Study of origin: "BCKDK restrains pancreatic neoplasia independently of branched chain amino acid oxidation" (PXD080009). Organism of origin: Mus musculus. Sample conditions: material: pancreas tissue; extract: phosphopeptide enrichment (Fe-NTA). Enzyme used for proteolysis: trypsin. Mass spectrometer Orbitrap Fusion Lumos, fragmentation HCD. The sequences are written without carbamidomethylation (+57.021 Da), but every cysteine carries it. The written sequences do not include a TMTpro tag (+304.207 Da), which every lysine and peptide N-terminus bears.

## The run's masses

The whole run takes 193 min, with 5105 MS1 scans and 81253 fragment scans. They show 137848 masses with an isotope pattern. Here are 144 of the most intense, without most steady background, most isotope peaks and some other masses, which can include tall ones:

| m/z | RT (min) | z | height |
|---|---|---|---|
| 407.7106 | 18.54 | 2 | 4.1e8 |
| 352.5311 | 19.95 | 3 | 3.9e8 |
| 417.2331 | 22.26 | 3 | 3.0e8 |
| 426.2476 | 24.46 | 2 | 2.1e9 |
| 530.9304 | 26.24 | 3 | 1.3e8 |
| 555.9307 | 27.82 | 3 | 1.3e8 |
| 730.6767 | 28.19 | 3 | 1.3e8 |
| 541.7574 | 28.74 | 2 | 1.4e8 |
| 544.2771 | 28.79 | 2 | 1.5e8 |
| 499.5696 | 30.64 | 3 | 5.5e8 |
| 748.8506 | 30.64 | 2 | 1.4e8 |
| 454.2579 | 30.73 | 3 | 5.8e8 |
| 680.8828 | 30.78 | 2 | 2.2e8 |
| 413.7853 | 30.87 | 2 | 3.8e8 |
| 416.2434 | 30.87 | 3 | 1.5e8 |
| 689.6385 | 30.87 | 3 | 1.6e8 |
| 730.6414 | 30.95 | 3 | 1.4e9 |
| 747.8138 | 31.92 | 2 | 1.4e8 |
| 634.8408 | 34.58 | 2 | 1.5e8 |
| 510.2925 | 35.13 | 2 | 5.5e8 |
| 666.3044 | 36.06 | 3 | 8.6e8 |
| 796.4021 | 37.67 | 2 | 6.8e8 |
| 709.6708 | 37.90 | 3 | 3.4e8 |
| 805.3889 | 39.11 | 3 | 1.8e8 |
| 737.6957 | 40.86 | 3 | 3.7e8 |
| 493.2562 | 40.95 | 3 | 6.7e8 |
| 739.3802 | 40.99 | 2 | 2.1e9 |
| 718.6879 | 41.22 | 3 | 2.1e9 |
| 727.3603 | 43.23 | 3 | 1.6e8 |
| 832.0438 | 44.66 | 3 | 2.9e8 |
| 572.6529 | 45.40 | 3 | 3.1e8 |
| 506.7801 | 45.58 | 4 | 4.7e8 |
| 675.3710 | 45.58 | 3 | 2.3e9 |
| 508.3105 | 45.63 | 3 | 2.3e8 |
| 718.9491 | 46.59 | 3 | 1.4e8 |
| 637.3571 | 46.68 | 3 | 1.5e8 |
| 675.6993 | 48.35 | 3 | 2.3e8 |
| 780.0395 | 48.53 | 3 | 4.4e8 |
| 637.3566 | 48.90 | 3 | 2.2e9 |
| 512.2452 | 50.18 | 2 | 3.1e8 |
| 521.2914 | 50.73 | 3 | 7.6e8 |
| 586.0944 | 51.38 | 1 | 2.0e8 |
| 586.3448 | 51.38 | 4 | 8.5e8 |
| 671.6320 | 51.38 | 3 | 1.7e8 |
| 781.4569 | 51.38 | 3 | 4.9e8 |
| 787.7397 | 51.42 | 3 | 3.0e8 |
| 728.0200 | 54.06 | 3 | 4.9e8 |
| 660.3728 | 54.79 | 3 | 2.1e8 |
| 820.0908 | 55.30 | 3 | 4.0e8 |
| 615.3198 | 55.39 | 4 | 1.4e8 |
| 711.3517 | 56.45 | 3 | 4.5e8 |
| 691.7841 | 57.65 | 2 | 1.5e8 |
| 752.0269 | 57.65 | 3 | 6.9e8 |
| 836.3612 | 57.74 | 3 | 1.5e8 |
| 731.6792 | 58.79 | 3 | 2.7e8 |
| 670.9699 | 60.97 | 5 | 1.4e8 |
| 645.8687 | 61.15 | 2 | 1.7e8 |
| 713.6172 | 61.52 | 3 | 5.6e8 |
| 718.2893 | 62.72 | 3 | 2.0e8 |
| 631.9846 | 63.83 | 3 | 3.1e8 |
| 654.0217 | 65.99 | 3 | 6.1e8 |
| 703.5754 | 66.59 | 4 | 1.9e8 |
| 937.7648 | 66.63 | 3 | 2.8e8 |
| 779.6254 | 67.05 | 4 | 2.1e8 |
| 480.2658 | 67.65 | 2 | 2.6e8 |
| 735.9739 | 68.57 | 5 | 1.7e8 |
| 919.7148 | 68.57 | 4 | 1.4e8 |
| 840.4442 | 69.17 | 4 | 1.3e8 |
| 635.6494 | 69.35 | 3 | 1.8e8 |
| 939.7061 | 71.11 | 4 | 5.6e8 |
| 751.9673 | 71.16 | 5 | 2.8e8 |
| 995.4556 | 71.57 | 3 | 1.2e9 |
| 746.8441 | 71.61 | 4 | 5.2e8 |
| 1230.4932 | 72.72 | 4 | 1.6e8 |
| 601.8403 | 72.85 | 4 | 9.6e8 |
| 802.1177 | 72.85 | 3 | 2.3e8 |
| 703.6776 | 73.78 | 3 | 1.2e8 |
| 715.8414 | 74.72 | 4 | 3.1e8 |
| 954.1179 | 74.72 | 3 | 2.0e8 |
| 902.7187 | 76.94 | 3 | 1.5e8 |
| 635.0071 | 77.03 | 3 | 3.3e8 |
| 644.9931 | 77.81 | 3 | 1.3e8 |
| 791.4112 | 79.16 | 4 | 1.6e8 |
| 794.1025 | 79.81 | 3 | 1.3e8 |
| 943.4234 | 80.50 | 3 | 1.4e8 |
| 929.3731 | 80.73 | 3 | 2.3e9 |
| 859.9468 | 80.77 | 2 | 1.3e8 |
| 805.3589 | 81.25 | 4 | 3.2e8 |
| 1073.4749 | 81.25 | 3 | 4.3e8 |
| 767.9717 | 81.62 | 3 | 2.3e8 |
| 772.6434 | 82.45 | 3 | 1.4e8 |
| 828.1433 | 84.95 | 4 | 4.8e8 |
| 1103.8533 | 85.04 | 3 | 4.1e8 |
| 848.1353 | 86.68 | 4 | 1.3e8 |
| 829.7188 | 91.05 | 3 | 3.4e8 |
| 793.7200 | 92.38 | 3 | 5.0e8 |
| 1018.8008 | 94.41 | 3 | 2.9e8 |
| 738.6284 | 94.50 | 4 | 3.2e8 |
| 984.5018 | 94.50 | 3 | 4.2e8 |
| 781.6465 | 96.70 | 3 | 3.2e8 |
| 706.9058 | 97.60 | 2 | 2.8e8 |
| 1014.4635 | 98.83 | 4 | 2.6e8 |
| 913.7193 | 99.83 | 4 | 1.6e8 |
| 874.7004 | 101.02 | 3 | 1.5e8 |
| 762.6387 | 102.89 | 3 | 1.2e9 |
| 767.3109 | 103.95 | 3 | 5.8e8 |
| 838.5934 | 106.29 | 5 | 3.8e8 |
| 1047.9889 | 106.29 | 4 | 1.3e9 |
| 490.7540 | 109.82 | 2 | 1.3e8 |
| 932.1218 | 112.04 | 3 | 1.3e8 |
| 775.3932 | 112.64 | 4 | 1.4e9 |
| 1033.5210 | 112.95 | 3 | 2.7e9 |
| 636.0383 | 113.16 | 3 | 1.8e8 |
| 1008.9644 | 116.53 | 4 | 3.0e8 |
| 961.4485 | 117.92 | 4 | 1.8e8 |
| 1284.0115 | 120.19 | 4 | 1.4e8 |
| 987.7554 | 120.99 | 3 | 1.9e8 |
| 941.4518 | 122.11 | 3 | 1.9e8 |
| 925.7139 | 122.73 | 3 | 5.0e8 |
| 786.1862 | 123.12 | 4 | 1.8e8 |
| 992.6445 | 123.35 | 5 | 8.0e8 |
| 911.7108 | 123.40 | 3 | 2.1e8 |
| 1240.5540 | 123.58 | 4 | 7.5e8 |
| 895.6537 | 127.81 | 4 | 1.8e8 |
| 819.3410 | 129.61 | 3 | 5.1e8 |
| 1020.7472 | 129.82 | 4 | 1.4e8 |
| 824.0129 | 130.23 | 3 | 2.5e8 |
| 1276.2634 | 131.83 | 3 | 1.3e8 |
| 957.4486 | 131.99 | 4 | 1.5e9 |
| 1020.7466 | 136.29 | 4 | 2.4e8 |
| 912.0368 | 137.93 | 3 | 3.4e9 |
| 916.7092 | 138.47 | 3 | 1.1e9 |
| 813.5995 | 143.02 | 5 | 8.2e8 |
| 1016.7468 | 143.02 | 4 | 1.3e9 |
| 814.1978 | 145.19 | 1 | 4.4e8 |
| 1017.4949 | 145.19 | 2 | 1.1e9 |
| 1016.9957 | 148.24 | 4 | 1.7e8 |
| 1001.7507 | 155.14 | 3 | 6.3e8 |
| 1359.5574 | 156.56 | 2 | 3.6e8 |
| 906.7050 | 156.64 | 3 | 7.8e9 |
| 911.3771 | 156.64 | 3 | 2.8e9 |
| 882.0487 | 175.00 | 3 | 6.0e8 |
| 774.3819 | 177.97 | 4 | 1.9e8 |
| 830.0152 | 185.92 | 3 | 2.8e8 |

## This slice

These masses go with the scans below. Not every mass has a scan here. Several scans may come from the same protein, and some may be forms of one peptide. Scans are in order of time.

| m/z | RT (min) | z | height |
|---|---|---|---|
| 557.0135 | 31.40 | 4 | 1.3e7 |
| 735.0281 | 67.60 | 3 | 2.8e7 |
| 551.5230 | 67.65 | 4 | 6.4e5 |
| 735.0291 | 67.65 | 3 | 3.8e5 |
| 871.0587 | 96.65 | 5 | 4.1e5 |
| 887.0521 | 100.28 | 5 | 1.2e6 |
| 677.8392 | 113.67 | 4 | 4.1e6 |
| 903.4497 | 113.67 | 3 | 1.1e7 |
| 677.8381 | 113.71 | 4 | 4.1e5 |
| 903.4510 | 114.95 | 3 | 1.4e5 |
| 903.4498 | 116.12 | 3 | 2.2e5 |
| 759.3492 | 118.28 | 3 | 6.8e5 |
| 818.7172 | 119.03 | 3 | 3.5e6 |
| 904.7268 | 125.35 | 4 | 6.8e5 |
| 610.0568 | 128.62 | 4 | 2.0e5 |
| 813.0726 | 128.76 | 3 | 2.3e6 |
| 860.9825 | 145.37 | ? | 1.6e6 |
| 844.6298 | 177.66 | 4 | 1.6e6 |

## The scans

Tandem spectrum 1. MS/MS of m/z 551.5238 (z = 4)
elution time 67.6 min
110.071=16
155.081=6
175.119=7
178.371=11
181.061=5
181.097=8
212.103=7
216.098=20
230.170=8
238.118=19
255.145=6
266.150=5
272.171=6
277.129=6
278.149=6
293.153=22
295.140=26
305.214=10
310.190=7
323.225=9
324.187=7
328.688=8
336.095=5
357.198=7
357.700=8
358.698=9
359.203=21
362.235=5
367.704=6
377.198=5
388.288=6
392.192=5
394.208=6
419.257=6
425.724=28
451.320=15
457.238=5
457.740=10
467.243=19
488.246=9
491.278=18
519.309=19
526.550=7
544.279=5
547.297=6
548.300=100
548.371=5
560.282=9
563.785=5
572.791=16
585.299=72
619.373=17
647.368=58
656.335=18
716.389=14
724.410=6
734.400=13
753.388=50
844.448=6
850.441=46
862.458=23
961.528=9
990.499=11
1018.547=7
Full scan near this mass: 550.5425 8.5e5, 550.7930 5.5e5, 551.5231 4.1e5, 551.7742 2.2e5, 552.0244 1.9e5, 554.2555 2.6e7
Potential peptides:
  GEGVSQVGPGT[Phospho]PPAPESPR 99%
Peak labels: 175.119 is y1; 272.171 is y2; 359.203 is y3; 488.246 is y4; 585.299 is y5; 293.153 is y5++; 656.335 is y6; 753.388 is y7; 377.198 is y7++; 850.441 is y8; 425.724 is y8++; 362.235 is b1; 491.278 is b2; 548.300 is b3; 647.368 is b4; 734.400 is b5; 862.458 is b6; 961.528 is b7; 1018.547 is b8; 255.145 is y2-NH3; 467.243 is y9-H3PO4++; 990.499 is y10-H3PO4; 544.279 is y11-H3PO4++; 572.791 is y12-H3PO4++; 716.389 is b5-H2O; 844.448 is b6-H2O; 619.373 is a4; 155.081 is GP internal; 212.103 is GPG internal; 216.098 is SQ internal; 266.150 is PPA internal; 336.095 is PGT[Phospho] internal; 305.214 is cleaved tag

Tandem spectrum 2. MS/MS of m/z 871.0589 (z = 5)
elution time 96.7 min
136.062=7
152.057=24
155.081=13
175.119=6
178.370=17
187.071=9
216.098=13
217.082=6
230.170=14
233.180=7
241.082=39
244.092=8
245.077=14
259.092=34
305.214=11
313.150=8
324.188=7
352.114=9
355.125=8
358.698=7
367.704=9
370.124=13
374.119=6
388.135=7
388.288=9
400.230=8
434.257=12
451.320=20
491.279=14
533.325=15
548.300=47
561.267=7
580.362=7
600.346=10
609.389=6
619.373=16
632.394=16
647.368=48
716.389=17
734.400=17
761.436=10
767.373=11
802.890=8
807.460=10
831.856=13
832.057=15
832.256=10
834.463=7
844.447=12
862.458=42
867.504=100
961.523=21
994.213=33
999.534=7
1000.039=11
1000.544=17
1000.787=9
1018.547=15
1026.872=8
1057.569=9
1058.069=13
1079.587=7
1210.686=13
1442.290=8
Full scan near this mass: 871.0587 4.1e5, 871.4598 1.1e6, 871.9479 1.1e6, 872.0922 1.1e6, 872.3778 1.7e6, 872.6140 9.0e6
Compared with scan 1, the neutral mass is about 2148.19 Da heavier. Shared peaks include scan 1's b2, b3, b4, b5, b6, b7, b8 and y1.
Potential peptides:
  GEGVSQVGPGTPPAPES[Phospho]PRKPISGVQGNDPGISLPQR 75%
  GEGVSQVGPGT[Phospho]PPAPESPRKPISGVQGNDPGISLPQR 10%
  anything else 15%
Peak labels, taking the likeliest candidate: 175.119 is y1; 400.230 is y3; 600.346 is y5; 867.504 is y8; 434.257 is y8++; 1210.686 is y20++; 807.460 is y20+++; 1026.872 is y26+++; 491.279 is b2; 548.300 is b3; 647.368 is b4; 734.400 is b5; 862.458 is b6; 961.523 is b7; 1018.547 is b8; 1442.290 is y25-H3PO4++; 716.389 is b5-H2O; 844.447 is b6-H2O; 1000.544 is b8-H2O; 619.373 is a4; 834.463 is a6; 155.081 is GP internal; 187.071 is EG internal; 216.098 is SQ internal; 313.150 is GPGT internal; 305.214 is cleaved tag

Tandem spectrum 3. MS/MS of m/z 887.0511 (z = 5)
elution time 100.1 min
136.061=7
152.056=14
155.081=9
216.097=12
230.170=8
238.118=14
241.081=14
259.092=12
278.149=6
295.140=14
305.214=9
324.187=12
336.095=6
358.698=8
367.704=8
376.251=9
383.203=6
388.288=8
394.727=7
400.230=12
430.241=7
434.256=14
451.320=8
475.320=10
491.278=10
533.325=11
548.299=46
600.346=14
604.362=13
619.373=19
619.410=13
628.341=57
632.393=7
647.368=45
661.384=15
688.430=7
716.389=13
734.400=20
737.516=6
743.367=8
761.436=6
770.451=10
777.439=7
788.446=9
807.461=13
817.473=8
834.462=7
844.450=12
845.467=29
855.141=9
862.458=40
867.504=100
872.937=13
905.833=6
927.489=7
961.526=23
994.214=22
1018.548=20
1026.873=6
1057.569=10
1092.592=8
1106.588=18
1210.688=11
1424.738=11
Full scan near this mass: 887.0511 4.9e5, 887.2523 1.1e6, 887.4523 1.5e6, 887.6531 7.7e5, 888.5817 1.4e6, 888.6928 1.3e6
Against scan 1, the neutral mass is about 2228.15 Da heavier. Shared peaks include that scan's b2, b3, b4, b5, b6, b7 and b8.
Potential peptides:
  GEGVSQVGPGT[Phospho]PPAPES[Phospho]PRKPISGVQGNDPGISLPQR 80%
  GEGVSQVGPGT[Phospho]PPAPESPRKPIS[Phospho]GVQGNDPGISLPQR 5%
  anything else 15%
Peak labels, taking the likeliest candidate: 400.230 is y3; 600.346 is y5; 770.451 is y7; 867.504 is y8; 434.256 is y8++; 1210.688 is y20++; 807.461 is y20+++; 1026.873 is y26+++; 491.278 is b2; 548.299 is b3; 647.368 is b4; 734.400 is b5; 862.458 is b6; 961.526 is b7; 1018.548 is b8; 383.203 is y3-NH3; 716.389 is b5-H2O; 844.450 is b6-H2O; 619.373 is a4; 834.462 is a6; 155.081 is GP internal; 216.097 is SQ internal; 336.095 is PGT[Phospho] internal; 305.214 is cleaved tag

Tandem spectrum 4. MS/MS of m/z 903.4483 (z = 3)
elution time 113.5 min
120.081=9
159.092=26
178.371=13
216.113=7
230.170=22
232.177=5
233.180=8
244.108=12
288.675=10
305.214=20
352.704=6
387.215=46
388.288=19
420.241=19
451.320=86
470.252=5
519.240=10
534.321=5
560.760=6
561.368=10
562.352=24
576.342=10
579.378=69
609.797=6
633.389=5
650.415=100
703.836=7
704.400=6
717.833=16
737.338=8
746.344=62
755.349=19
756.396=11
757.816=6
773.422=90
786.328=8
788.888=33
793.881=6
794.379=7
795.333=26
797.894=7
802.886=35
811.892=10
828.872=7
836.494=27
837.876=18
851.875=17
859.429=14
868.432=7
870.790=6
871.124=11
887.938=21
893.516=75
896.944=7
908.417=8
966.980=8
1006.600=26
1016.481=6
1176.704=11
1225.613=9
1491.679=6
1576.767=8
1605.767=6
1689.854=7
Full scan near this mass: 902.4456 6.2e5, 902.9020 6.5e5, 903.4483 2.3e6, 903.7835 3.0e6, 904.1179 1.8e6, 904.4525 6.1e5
Potential peptides:
  DRQS[Phospho]PSTCSEGLLGWAQK 99%
Peak labels: 451.320 is y1; 579.378 is y2; 650.415 is y3; 836.494 is y4; 893.516 is y5; 1006.600 is y6; 1176.704 is y8; 420.241 is b1; 576.342 is b2; 288.675 is b2++; 704.400 is b3; 352.704 is b3++; 795.333 is b11++; 851.875 is b12++; 908.417 is b13++; 561.368 is y2-H2O; 562.352 is y2-NH3; 633.389 is y3-NH3; 773.422 is b4-H3PO4; 387.215 is b4-H3PO4++; 519.240 is b6-H2O++; 609.797 is b8-H3PO4++; 717.833 is b10-H3PO4++; 757.816 is b10-H2O++; 1491.679 is b11-H3PO4; 746.344 is b11-H3PO4++; 786.328 is b11-H2O++; 802.886 is b12-H3PO4++; 859.429 is b13-H3PO4++; 887.938 is b14-H3PO4++; 870.790 is parent-H3PO4+++; 216.113 is GW-CO internal; 244.108 is GW internal; 159.092 is imm. W; 305.214 is cleaved tag; 871.124 is parent-H3PO4+++ iso1

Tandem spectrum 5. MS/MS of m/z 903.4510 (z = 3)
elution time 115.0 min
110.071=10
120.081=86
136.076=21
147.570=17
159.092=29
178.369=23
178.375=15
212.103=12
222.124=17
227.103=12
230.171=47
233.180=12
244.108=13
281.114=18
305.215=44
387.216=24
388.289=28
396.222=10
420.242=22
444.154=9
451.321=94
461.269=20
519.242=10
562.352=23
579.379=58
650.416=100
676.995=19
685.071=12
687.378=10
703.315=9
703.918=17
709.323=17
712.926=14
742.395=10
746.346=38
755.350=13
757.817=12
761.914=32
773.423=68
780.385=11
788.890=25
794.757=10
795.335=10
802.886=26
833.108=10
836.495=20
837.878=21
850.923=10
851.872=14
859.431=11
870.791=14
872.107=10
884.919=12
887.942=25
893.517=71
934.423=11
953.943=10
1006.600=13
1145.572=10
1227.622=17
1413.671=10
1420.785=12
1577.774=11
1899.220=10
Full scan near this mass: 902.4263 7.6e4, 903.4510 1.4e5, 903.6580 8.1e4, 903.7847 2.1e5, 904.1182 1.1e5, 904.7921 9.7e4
Same precursor as scan 4. Recurring here: that scan's b11++, b12++, y1, y2, y3, y4, y5 and y6.
Potential peptides:
  DRQS[Phospho]PSTCSEGLLGWAQK 80%
  DRQSPS[Phospho]TCSEGLLGWAQK 5%
  DRQSPSTCS[Phospho]EGLLGWAQK 5%
Peak labels, taking the likeliest candidate: 451.321 is y1; 579.379 is y2; 650.416 is y3; 836.495 is y4; 893.517 is y5; 1006.600 is y6; 420.242 is b1; 795.335 is b11++; 851.872 is b12++; 562.352 is y2-NH3; 687.378 is b3-NH3; 773.423 is b4-H3PO4; 387.216 is b4-H3PO4++; 519.242 is b6-H2O++; 757.817 is b10-H2O++; 746.346 is b11-H3PO4++; 802.886 is b12-H3PO4++; 859.431 is b13-H3PO4++; 887.942 is b14-H3PO4++; 870.791 is parent-H3PO4+++; 244.108 is GW internal; 159.092 is imm. W; 305.215 is cleaved tag

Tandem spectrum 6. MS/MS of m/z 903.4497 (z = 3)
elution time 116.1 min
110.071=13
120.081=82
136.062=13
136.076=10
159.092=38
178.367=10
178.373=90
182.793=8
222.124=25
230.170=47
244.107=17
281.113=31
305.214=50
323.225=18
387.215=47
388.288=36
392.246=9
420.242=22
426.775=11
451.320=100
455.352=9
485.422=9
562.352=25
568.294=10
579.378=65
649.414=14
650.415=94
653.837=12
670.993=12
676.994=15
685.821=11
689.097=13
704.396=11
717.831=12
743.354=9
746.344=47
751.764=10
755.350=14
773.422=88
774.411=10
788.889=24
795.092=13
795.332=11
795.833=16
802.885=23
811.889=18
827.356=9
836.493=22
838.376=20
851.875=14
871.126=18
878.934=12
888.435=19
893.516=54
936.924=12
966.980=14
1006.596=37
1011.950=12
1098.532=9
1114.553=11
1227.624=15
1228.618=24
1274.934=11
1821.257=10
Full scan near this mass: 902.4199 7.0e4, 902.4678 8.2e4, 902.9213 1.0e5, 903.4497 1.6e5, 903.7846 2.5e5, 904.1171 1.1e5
Same precursor as scan 4, but 3 min later. Shared peaks include scan 4's b11++, b12++, y1, y2, y3, y4, y5 and y6.
Potential peptides:
  DRQS[Phospho]PSTCSEGLLGWAQK 95%
Peak labels: 451.320 is y1; 579.378 is y2; 650.415 is y3; 836.493 is y4; 893.516 is y5; 1006.596 is y6; 420.242 is b1; 704.396 is b3; 795.332 is b11++; 851.875 is b12++; 936.924 is b14++; 562.352 is y2-NH3; 773.422 is b4-H3PO4; 387.215 is b4-H3PO4++; 717.831 is b10-H3PO4++; 746.344 is b11-H3PO4++; 802.885 is b12-H3PO4++; 392.246 is a1; 244.107 is GW internal; 159.092 is imm. W; 305.214 is cleaved tag; 795.833 is b11++ iso1

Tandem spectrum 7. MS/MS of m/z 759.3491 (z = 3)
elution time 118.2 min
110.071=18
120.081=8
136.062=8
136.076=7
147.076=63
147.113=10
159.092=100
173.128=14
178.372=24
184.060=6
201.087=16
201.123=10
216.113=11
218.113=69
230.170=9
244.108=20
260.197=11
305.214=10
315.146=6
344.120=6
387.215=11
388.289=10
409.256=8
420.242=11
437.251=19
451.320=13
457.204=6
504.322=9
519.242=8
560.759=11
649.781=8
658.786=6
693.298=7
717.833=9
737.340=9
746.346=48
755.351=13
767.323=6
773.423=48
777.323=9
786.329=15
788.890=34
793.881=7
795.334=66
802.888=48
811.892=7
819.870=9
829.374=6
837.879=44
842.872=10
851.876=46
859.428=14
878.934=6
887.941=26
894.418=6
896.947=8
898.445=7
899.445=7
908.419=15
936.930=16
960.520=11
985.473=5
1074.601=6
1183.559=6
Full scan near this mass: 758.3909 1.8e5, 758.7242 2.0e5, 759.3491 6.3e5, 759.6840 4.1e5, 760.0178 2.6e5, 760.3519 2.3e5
Compared with scan 4, this peptide measures about 432.30 Da lighter. The peaks in common include that scan's b1, b11++, b12++ and b13++. Moved by the same mass: scan 4's y2 to 147.076 (y1 here), y3 to 218.113 (y2 here).
Potential peptides:
  DRQS[Phospho]PSTCSEGLLGWAQ 98%
Peak labels: 147.076 is y1; 218.113 is y2; 420.242 is b1; 658.786 is b8++; 795.334 is b11++; 851.876 is b12++; 908.419 is b13++; 936.930 is b14++; 201.087 is y2-NH3; 773.423 is b4-H3PO4; 387.215 is b4-H3PO4++; 519.242 is b6-H2O++; 649.781 is b8-H2O++; 693.298 is b9-H2O++; 717.833 is b10-H3PO4++; 746.346 is b11-H3PO4++; 786.329 is b11-H2O++; 802.888 is b12-H3PO4++; 842.872 is b12-H2O++; 859.428 is b13-H3PO4++; 887.941 is b14-H3PO4++; 216.113 is GW-CO internal; 244.108 is GW internal; 315.146 is GWA internal; 159.092 is imm. W; 305.214 is cleaved tag

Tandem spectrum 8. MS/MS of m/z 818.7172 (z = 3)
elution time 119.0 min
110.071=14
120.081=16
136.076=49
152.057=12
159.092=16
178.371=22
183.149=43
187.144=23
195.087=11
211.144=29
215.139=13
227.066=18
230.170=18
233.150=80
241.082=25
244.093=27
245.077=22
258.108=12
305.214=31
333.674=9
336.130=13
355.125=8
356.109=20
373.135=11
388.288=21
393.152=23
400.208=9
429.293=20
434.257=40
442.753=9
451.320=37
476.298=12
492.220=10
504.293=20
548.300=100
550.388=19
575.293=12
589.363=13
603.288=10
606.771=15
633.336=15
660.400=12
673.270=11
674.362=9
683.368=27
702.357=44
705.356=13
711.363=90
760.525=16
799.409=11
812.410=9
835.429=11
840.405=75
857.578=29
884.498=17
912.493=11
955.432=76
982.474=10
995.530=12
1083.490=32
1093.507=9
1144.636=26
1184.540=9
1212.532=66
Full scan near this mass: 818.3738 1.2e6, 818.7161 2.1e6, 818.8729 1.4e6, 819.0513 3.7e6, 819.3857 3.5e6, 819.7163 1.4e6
Potential peptides:
  ENYEDQEPLVGHES[Phospho]PITL 99%
Peak labels: 233.150 is y2; 434.257 is b1; 548.300 is b2; 711.363 is b3; 840.405 is b4; 955.432 is b5; 1083.490 is b6; 1212.532 is b7; 215.139 is y2-H2O; 835.429 is y8-H3PO4; 1144.636 is y11-H3PO4; 683.368 is a3; 812.410 is a4; 1184.540 is a7; 183.149 is PL-CO internal; 195.087 is GH internal; 211.144 is PL internal; 227.066 is ED-H2O internal; 244.093 is DQ internal; 245.077 is ED internal; 258.108 is QE internal; 355.125 is EDQ-H2O internal; 373.135 is EDQ internal; 504.293 is PLVGH internal; 633.336 is PLVGHE internal; 110.071 is imm. H; 136.076 is imm. Y; 305.214 is cleaved tag

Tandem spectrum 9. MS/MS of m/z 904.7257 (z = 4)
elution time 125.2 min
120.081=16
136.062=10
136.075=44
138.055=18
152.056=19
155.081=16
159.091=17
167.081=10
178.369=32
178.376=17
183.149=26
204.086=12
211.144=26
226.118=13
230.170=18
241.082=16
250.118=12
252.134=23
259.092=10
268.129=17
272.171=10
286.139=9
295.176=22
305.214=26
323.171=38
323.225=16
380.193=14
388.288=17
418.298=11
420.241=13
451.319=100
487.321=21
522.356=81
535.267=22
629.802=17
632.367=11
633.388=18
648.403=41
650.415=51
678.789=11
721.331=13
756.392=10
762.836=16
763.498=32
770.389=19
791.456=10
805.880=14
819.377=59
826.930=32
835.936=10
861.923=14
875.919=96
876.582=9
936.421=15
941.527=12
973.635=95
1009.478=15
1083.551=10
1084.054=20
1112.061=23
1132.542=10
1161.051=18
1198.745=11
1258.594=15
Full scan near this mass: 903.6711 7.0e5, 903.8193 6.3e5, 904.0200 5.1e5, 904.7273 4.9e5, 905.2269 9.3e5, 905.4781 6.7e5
Potential peptides:
  DDGESQPRS[Phospho]PALLPSTVEGPPGAPLLQAK 90%
  DDGES[Phospho]QPRSPALLPSTVEGPPGAPLLQAK 5%
Peak labels, taking the likeliest candidate: 451.319 is y1; 522.356 is y2; 650.415 is y3; 763.498 is y4; 876.582 is y5; 973.635 is y6; 487.321 is y6++; 1198.745 is y9; 648.403 is y10++; 420.241 is b1; 535.267 is b2; 721.331 is b4; 936.421 is b6; 678.789 is b9++; 762.836 is b11++; 819.377 is b12++; 875.919 is b13++; 1132.542 is b18++; 1161.051 is b19++; 633.388 is y3-NH3; 1258.594 is b9-H3PO4; 629.802 is b9-H3PO4++; 770.389 is b12-H3PO4++; 826.930 is b13-H3PO4++; 1009.478 is b16-H2O++; 1083.551 is b18-H3PO4++; 1112.061 is b19-H3PO4++; 155.081 is GP internal; 183.149 is LP-CO internal; 211.144 is LP internal; 226.118 is QP internal; 252.134 is GPP internal; 268.129 is PST-H2O internal; 286.139 is PST internal; 323.171 is PPGA internal; 305.214 is cleaved tag; 1084.054 is b18-H3PO4++ iso1

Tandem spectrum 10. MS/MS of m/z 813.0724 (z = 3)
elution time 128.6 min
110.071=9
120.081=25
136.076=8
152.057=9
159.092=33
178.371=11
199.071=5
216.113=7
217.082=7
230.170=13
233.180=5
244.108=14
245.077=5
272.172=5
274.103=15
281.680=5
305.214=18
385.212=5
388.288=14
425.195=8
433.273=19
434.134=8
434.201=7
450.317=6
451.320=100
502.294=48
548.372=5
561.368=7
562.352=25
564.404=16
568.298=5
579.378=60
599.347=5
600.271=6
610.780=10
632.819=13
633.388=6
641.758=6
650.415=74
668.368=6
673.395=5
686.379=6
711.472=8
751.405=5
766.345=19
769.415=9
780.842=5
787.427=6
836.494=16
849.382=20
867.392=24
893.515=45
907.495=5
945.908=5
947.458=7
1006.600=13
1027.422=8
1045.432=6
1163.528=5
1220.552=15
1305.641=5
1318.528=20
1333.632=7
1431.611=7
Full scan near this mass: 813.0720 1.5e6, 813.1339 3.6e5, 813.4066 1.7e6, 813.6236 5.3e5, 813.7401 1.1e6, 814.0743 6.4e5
Against scan 4, this peptide measures about 271.13 Da lighter. Shared peaks include that scan's y1, y2, y3, y4, y5 and y6. Moved by the same mass: scan 4's b3 to 433.273 (b1 here).
Potential peptides:
  QS[Phospho]PSTCSEGLLGWAQK 99%
Peak labels: 451.320 is y1; 579.378 is y2; 650.415 is y3; 836.494 is y4; 893.515 is y5; 1006.600 is y6; 433.273 is b1; 600.271 is b2; 1045.432 is b6; 1318.528 is b9; 1431.611 is b10; 561.368 is y2-H2O; 562.352 is y2-NH3; 281.680 is y2-NH3++; 633.388 is y3-NH3; 502.294 is b2-H3PO4; 599.347 is b3-H3PO4; 686.379 is b4-H3PO4; 766.345 is b4-H2O; 787.427 is b5-H3PO4; 867.392 is b5-H2O; 947.458 is b6-H3PO4; 1027.422 is b6-H2O; 1163.528 is b8-H3PO4; 1220.552 is b9-H3PO4; 1333.632 is b10-H3PO4; 199.071 is SE-H2O internal; 216.113 is GW-CO internal; 217.082 is SE internal; 244.108 is GW internal; 274.103 is SEG internal; 434.134 is CSEG internal; 159.092 is imm. W; 305.214 is cleaved tag

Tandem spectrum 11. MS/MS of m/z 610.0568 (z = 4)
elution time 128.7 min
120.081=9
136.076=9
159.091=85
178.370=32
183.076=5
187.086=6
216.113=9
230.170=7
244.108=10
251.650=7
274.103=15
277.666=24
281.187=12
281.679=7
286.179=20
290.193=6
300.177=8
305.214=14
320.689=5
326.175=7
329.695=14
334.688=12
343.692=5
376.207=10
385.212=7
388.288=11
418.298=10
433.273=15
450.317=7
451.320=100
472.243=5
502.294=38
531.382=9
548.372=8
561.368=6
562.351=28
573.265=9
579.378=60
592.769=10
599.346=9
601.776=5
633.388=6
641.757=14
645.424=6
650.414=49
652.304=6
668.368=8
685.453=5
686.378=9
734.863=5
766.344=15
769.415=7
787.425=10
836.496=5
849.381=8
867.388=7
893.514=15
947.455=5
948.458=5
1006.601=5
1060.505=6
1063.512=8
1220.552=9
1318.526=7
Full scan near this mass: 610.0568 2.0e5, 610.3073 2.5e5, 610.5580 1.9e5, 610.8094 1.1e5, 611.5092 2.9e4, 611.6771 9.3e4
Same neutral mass as scan 10, in a different charge state and at about the same time. Recurring here: that scan's b1, b9, y1, y2, y3, y4, y5 and y6.
Potential peptides:
  QS[Phospho]PSTCSEGLLGWAQK 99%
Peak labels: 451.320 is y1; 579.378 is y2; 290.193 is y2++; 650.414 is y3; 836.496 is y4; 893.514 is y5; 1006.601 is y6; 433.273 is b1; 1318.526 is b9; 561.368 is y2-H2O; 562.351 is y2-NH3; 281.679 is y2-NH3++; 633.388 is y3-NH3; 502.294 is b2-H3PO4; 599.346 is b3-H3PO4; 686.378 is b4-H3PO4; 766.344 is b4-H2O; 787.425 is b5-H3PO4; 867.388 is b5-H2O; 947.455 is b6-H3PO4; 1220.552 is b9-H3PO4; 216.113 is GW-CO internal; 244.108 is GW internal; 274.103 is SEG internal; 159.091 is imm. W; 305.214 is cleaved tag; 948.458 is b6-H3PO4 iso1

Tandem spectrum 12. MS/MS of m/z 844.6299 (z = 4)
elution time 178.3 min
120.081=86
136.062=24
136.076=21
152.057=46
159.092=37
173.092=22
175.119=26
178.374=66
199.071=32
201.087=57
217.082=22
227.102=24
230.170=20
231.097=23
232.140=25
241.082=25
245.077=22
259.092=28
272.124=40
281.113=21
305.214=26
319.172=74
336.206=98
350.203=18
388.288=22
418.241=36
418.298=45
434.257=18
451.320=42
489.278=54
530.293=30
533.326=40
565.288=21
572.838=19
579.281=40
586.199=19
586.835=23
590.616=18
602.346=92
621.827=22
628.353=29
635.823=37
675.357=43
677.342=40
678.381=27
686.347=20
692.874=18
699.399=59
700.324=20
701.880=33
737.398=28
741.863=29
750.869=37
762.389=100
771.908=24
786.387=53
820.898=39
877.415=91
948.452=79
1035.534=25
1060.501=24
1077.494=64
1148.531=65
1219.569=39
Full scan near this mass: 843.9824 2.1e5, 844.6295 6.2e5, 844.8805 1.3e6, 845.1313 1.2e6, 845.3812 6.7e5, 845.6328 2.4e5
Potential peptides:
  LDS[Phospho]PPPS[Phospho]PITEASEAAEAAEADSWAVSGR 98%
Peak labels: 175.119 is y1; 232.140 is y2; 319.172 is y3; 418.241 is y4; 489.278 is y5; 675.357 is y6; 762.389 is y7; 877.415 is y8; 948.452 is y9; 1077.494 is y10; 1148.531 is y11; 1219.569 is y12; 418.298 is b1; 533.326 is b2; 700.324 is b3; 602.346 is b3-H3PO4; 699.399 is b4-H3PO4; 1060.501 is b7-H3PO4; 173.092 is EA-CO internal; 199.071 is SE-H2O internal; 201.087 is EA internal; 217.082 is SE internal; 231.097 is TE internal; 272.124 is EAA internal; 159.092 is imm. W; 305.214 is cleaved tag

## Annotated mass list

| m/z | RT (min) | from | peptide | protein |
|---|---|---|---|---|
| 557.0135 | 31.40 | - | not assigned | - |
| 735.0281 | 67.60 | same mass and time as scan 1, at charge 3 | GEGVSQVGPGT[Phospho]PPAPESPR | Tnks1bp1 |
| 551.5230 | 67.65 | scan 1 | GEGVSQVGPGT[Phospho]PPAPESPR | Tnks1bp1 |
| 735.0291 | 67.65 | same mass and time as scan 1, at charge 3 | GEGVSQVGPGT[Phospho]PPAPESPR | Tnks1bp1 |
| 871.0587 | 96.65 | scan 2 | GEGVSQVGPGTPPAPES[Phospho]PRKPISGVQGNDPGISLPQR (site uncertain) | Tnks1bp1 |
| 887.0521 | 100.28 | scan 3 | GEGVSQVGPGT[Phospho]PPAPES[Phospho]PRKPISGVQGNDPGISLPQR (site uncertain) | Tnks1bp1 |
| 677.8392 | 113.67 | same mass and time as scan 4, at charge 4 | DRQS[Phospho]PSTCSEGLLGWAQK | Tnks1bp1 |
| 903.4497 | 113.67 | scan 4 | DRQS[Phospho]PSTCSEGLLGWAQK | Tnks1bp1 |
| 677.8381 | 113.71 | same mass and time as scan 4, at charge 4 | DRQS[Phospho]PSTCSEGLLGWAQK | Tnks1bp1 |
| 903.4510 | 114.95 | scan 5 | DRQS[Phospho]PSTCSEGLLGWAQK (site uncertain) | Tnks1bp1 |
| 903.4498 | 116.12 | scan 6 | DRQS[Phospho]PSTCSEGLLGWAQK | Tnks1bp1 |
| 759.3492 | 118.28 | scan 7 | DRQS[Phospho]PSTCSEGLLGWAQ | Tnks1bp1 |
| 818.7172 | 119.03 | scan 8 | ENYEDQEPLVGHES[Phospho]PITL | Tnks1bp1 |
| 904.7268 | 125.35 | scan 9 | DDGESQPRS[Phospho]PALLPSTVEGPPGAPLLQAK (site uncertain) | Tnks1bp1 |
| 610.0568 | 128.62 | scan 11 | QS[Phospho]PSTCSEGLLGWAQK | Tnks1bp1 |
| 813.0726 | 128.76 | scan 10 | QS[Phospho]PSTCSEGLLGWAQK | Tnks1bp1 |
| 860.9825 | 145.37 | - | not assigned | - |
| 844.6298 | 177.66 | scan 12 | LDS[Phospho]PPPS[Phospho]PITEASEAAEAAEADSWAVSGR | Tnks1bp1 |

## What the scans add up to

- Scans 1, 2, 3, 4, 5, 6, 7, 8, 9, 10, 11 and 12: 8 peptides of 182 kDa tankyrase-1-binding protein (Tnks1bp1, P58871). These scans cover residues 494-606 and 710-727 of its 1720 residues.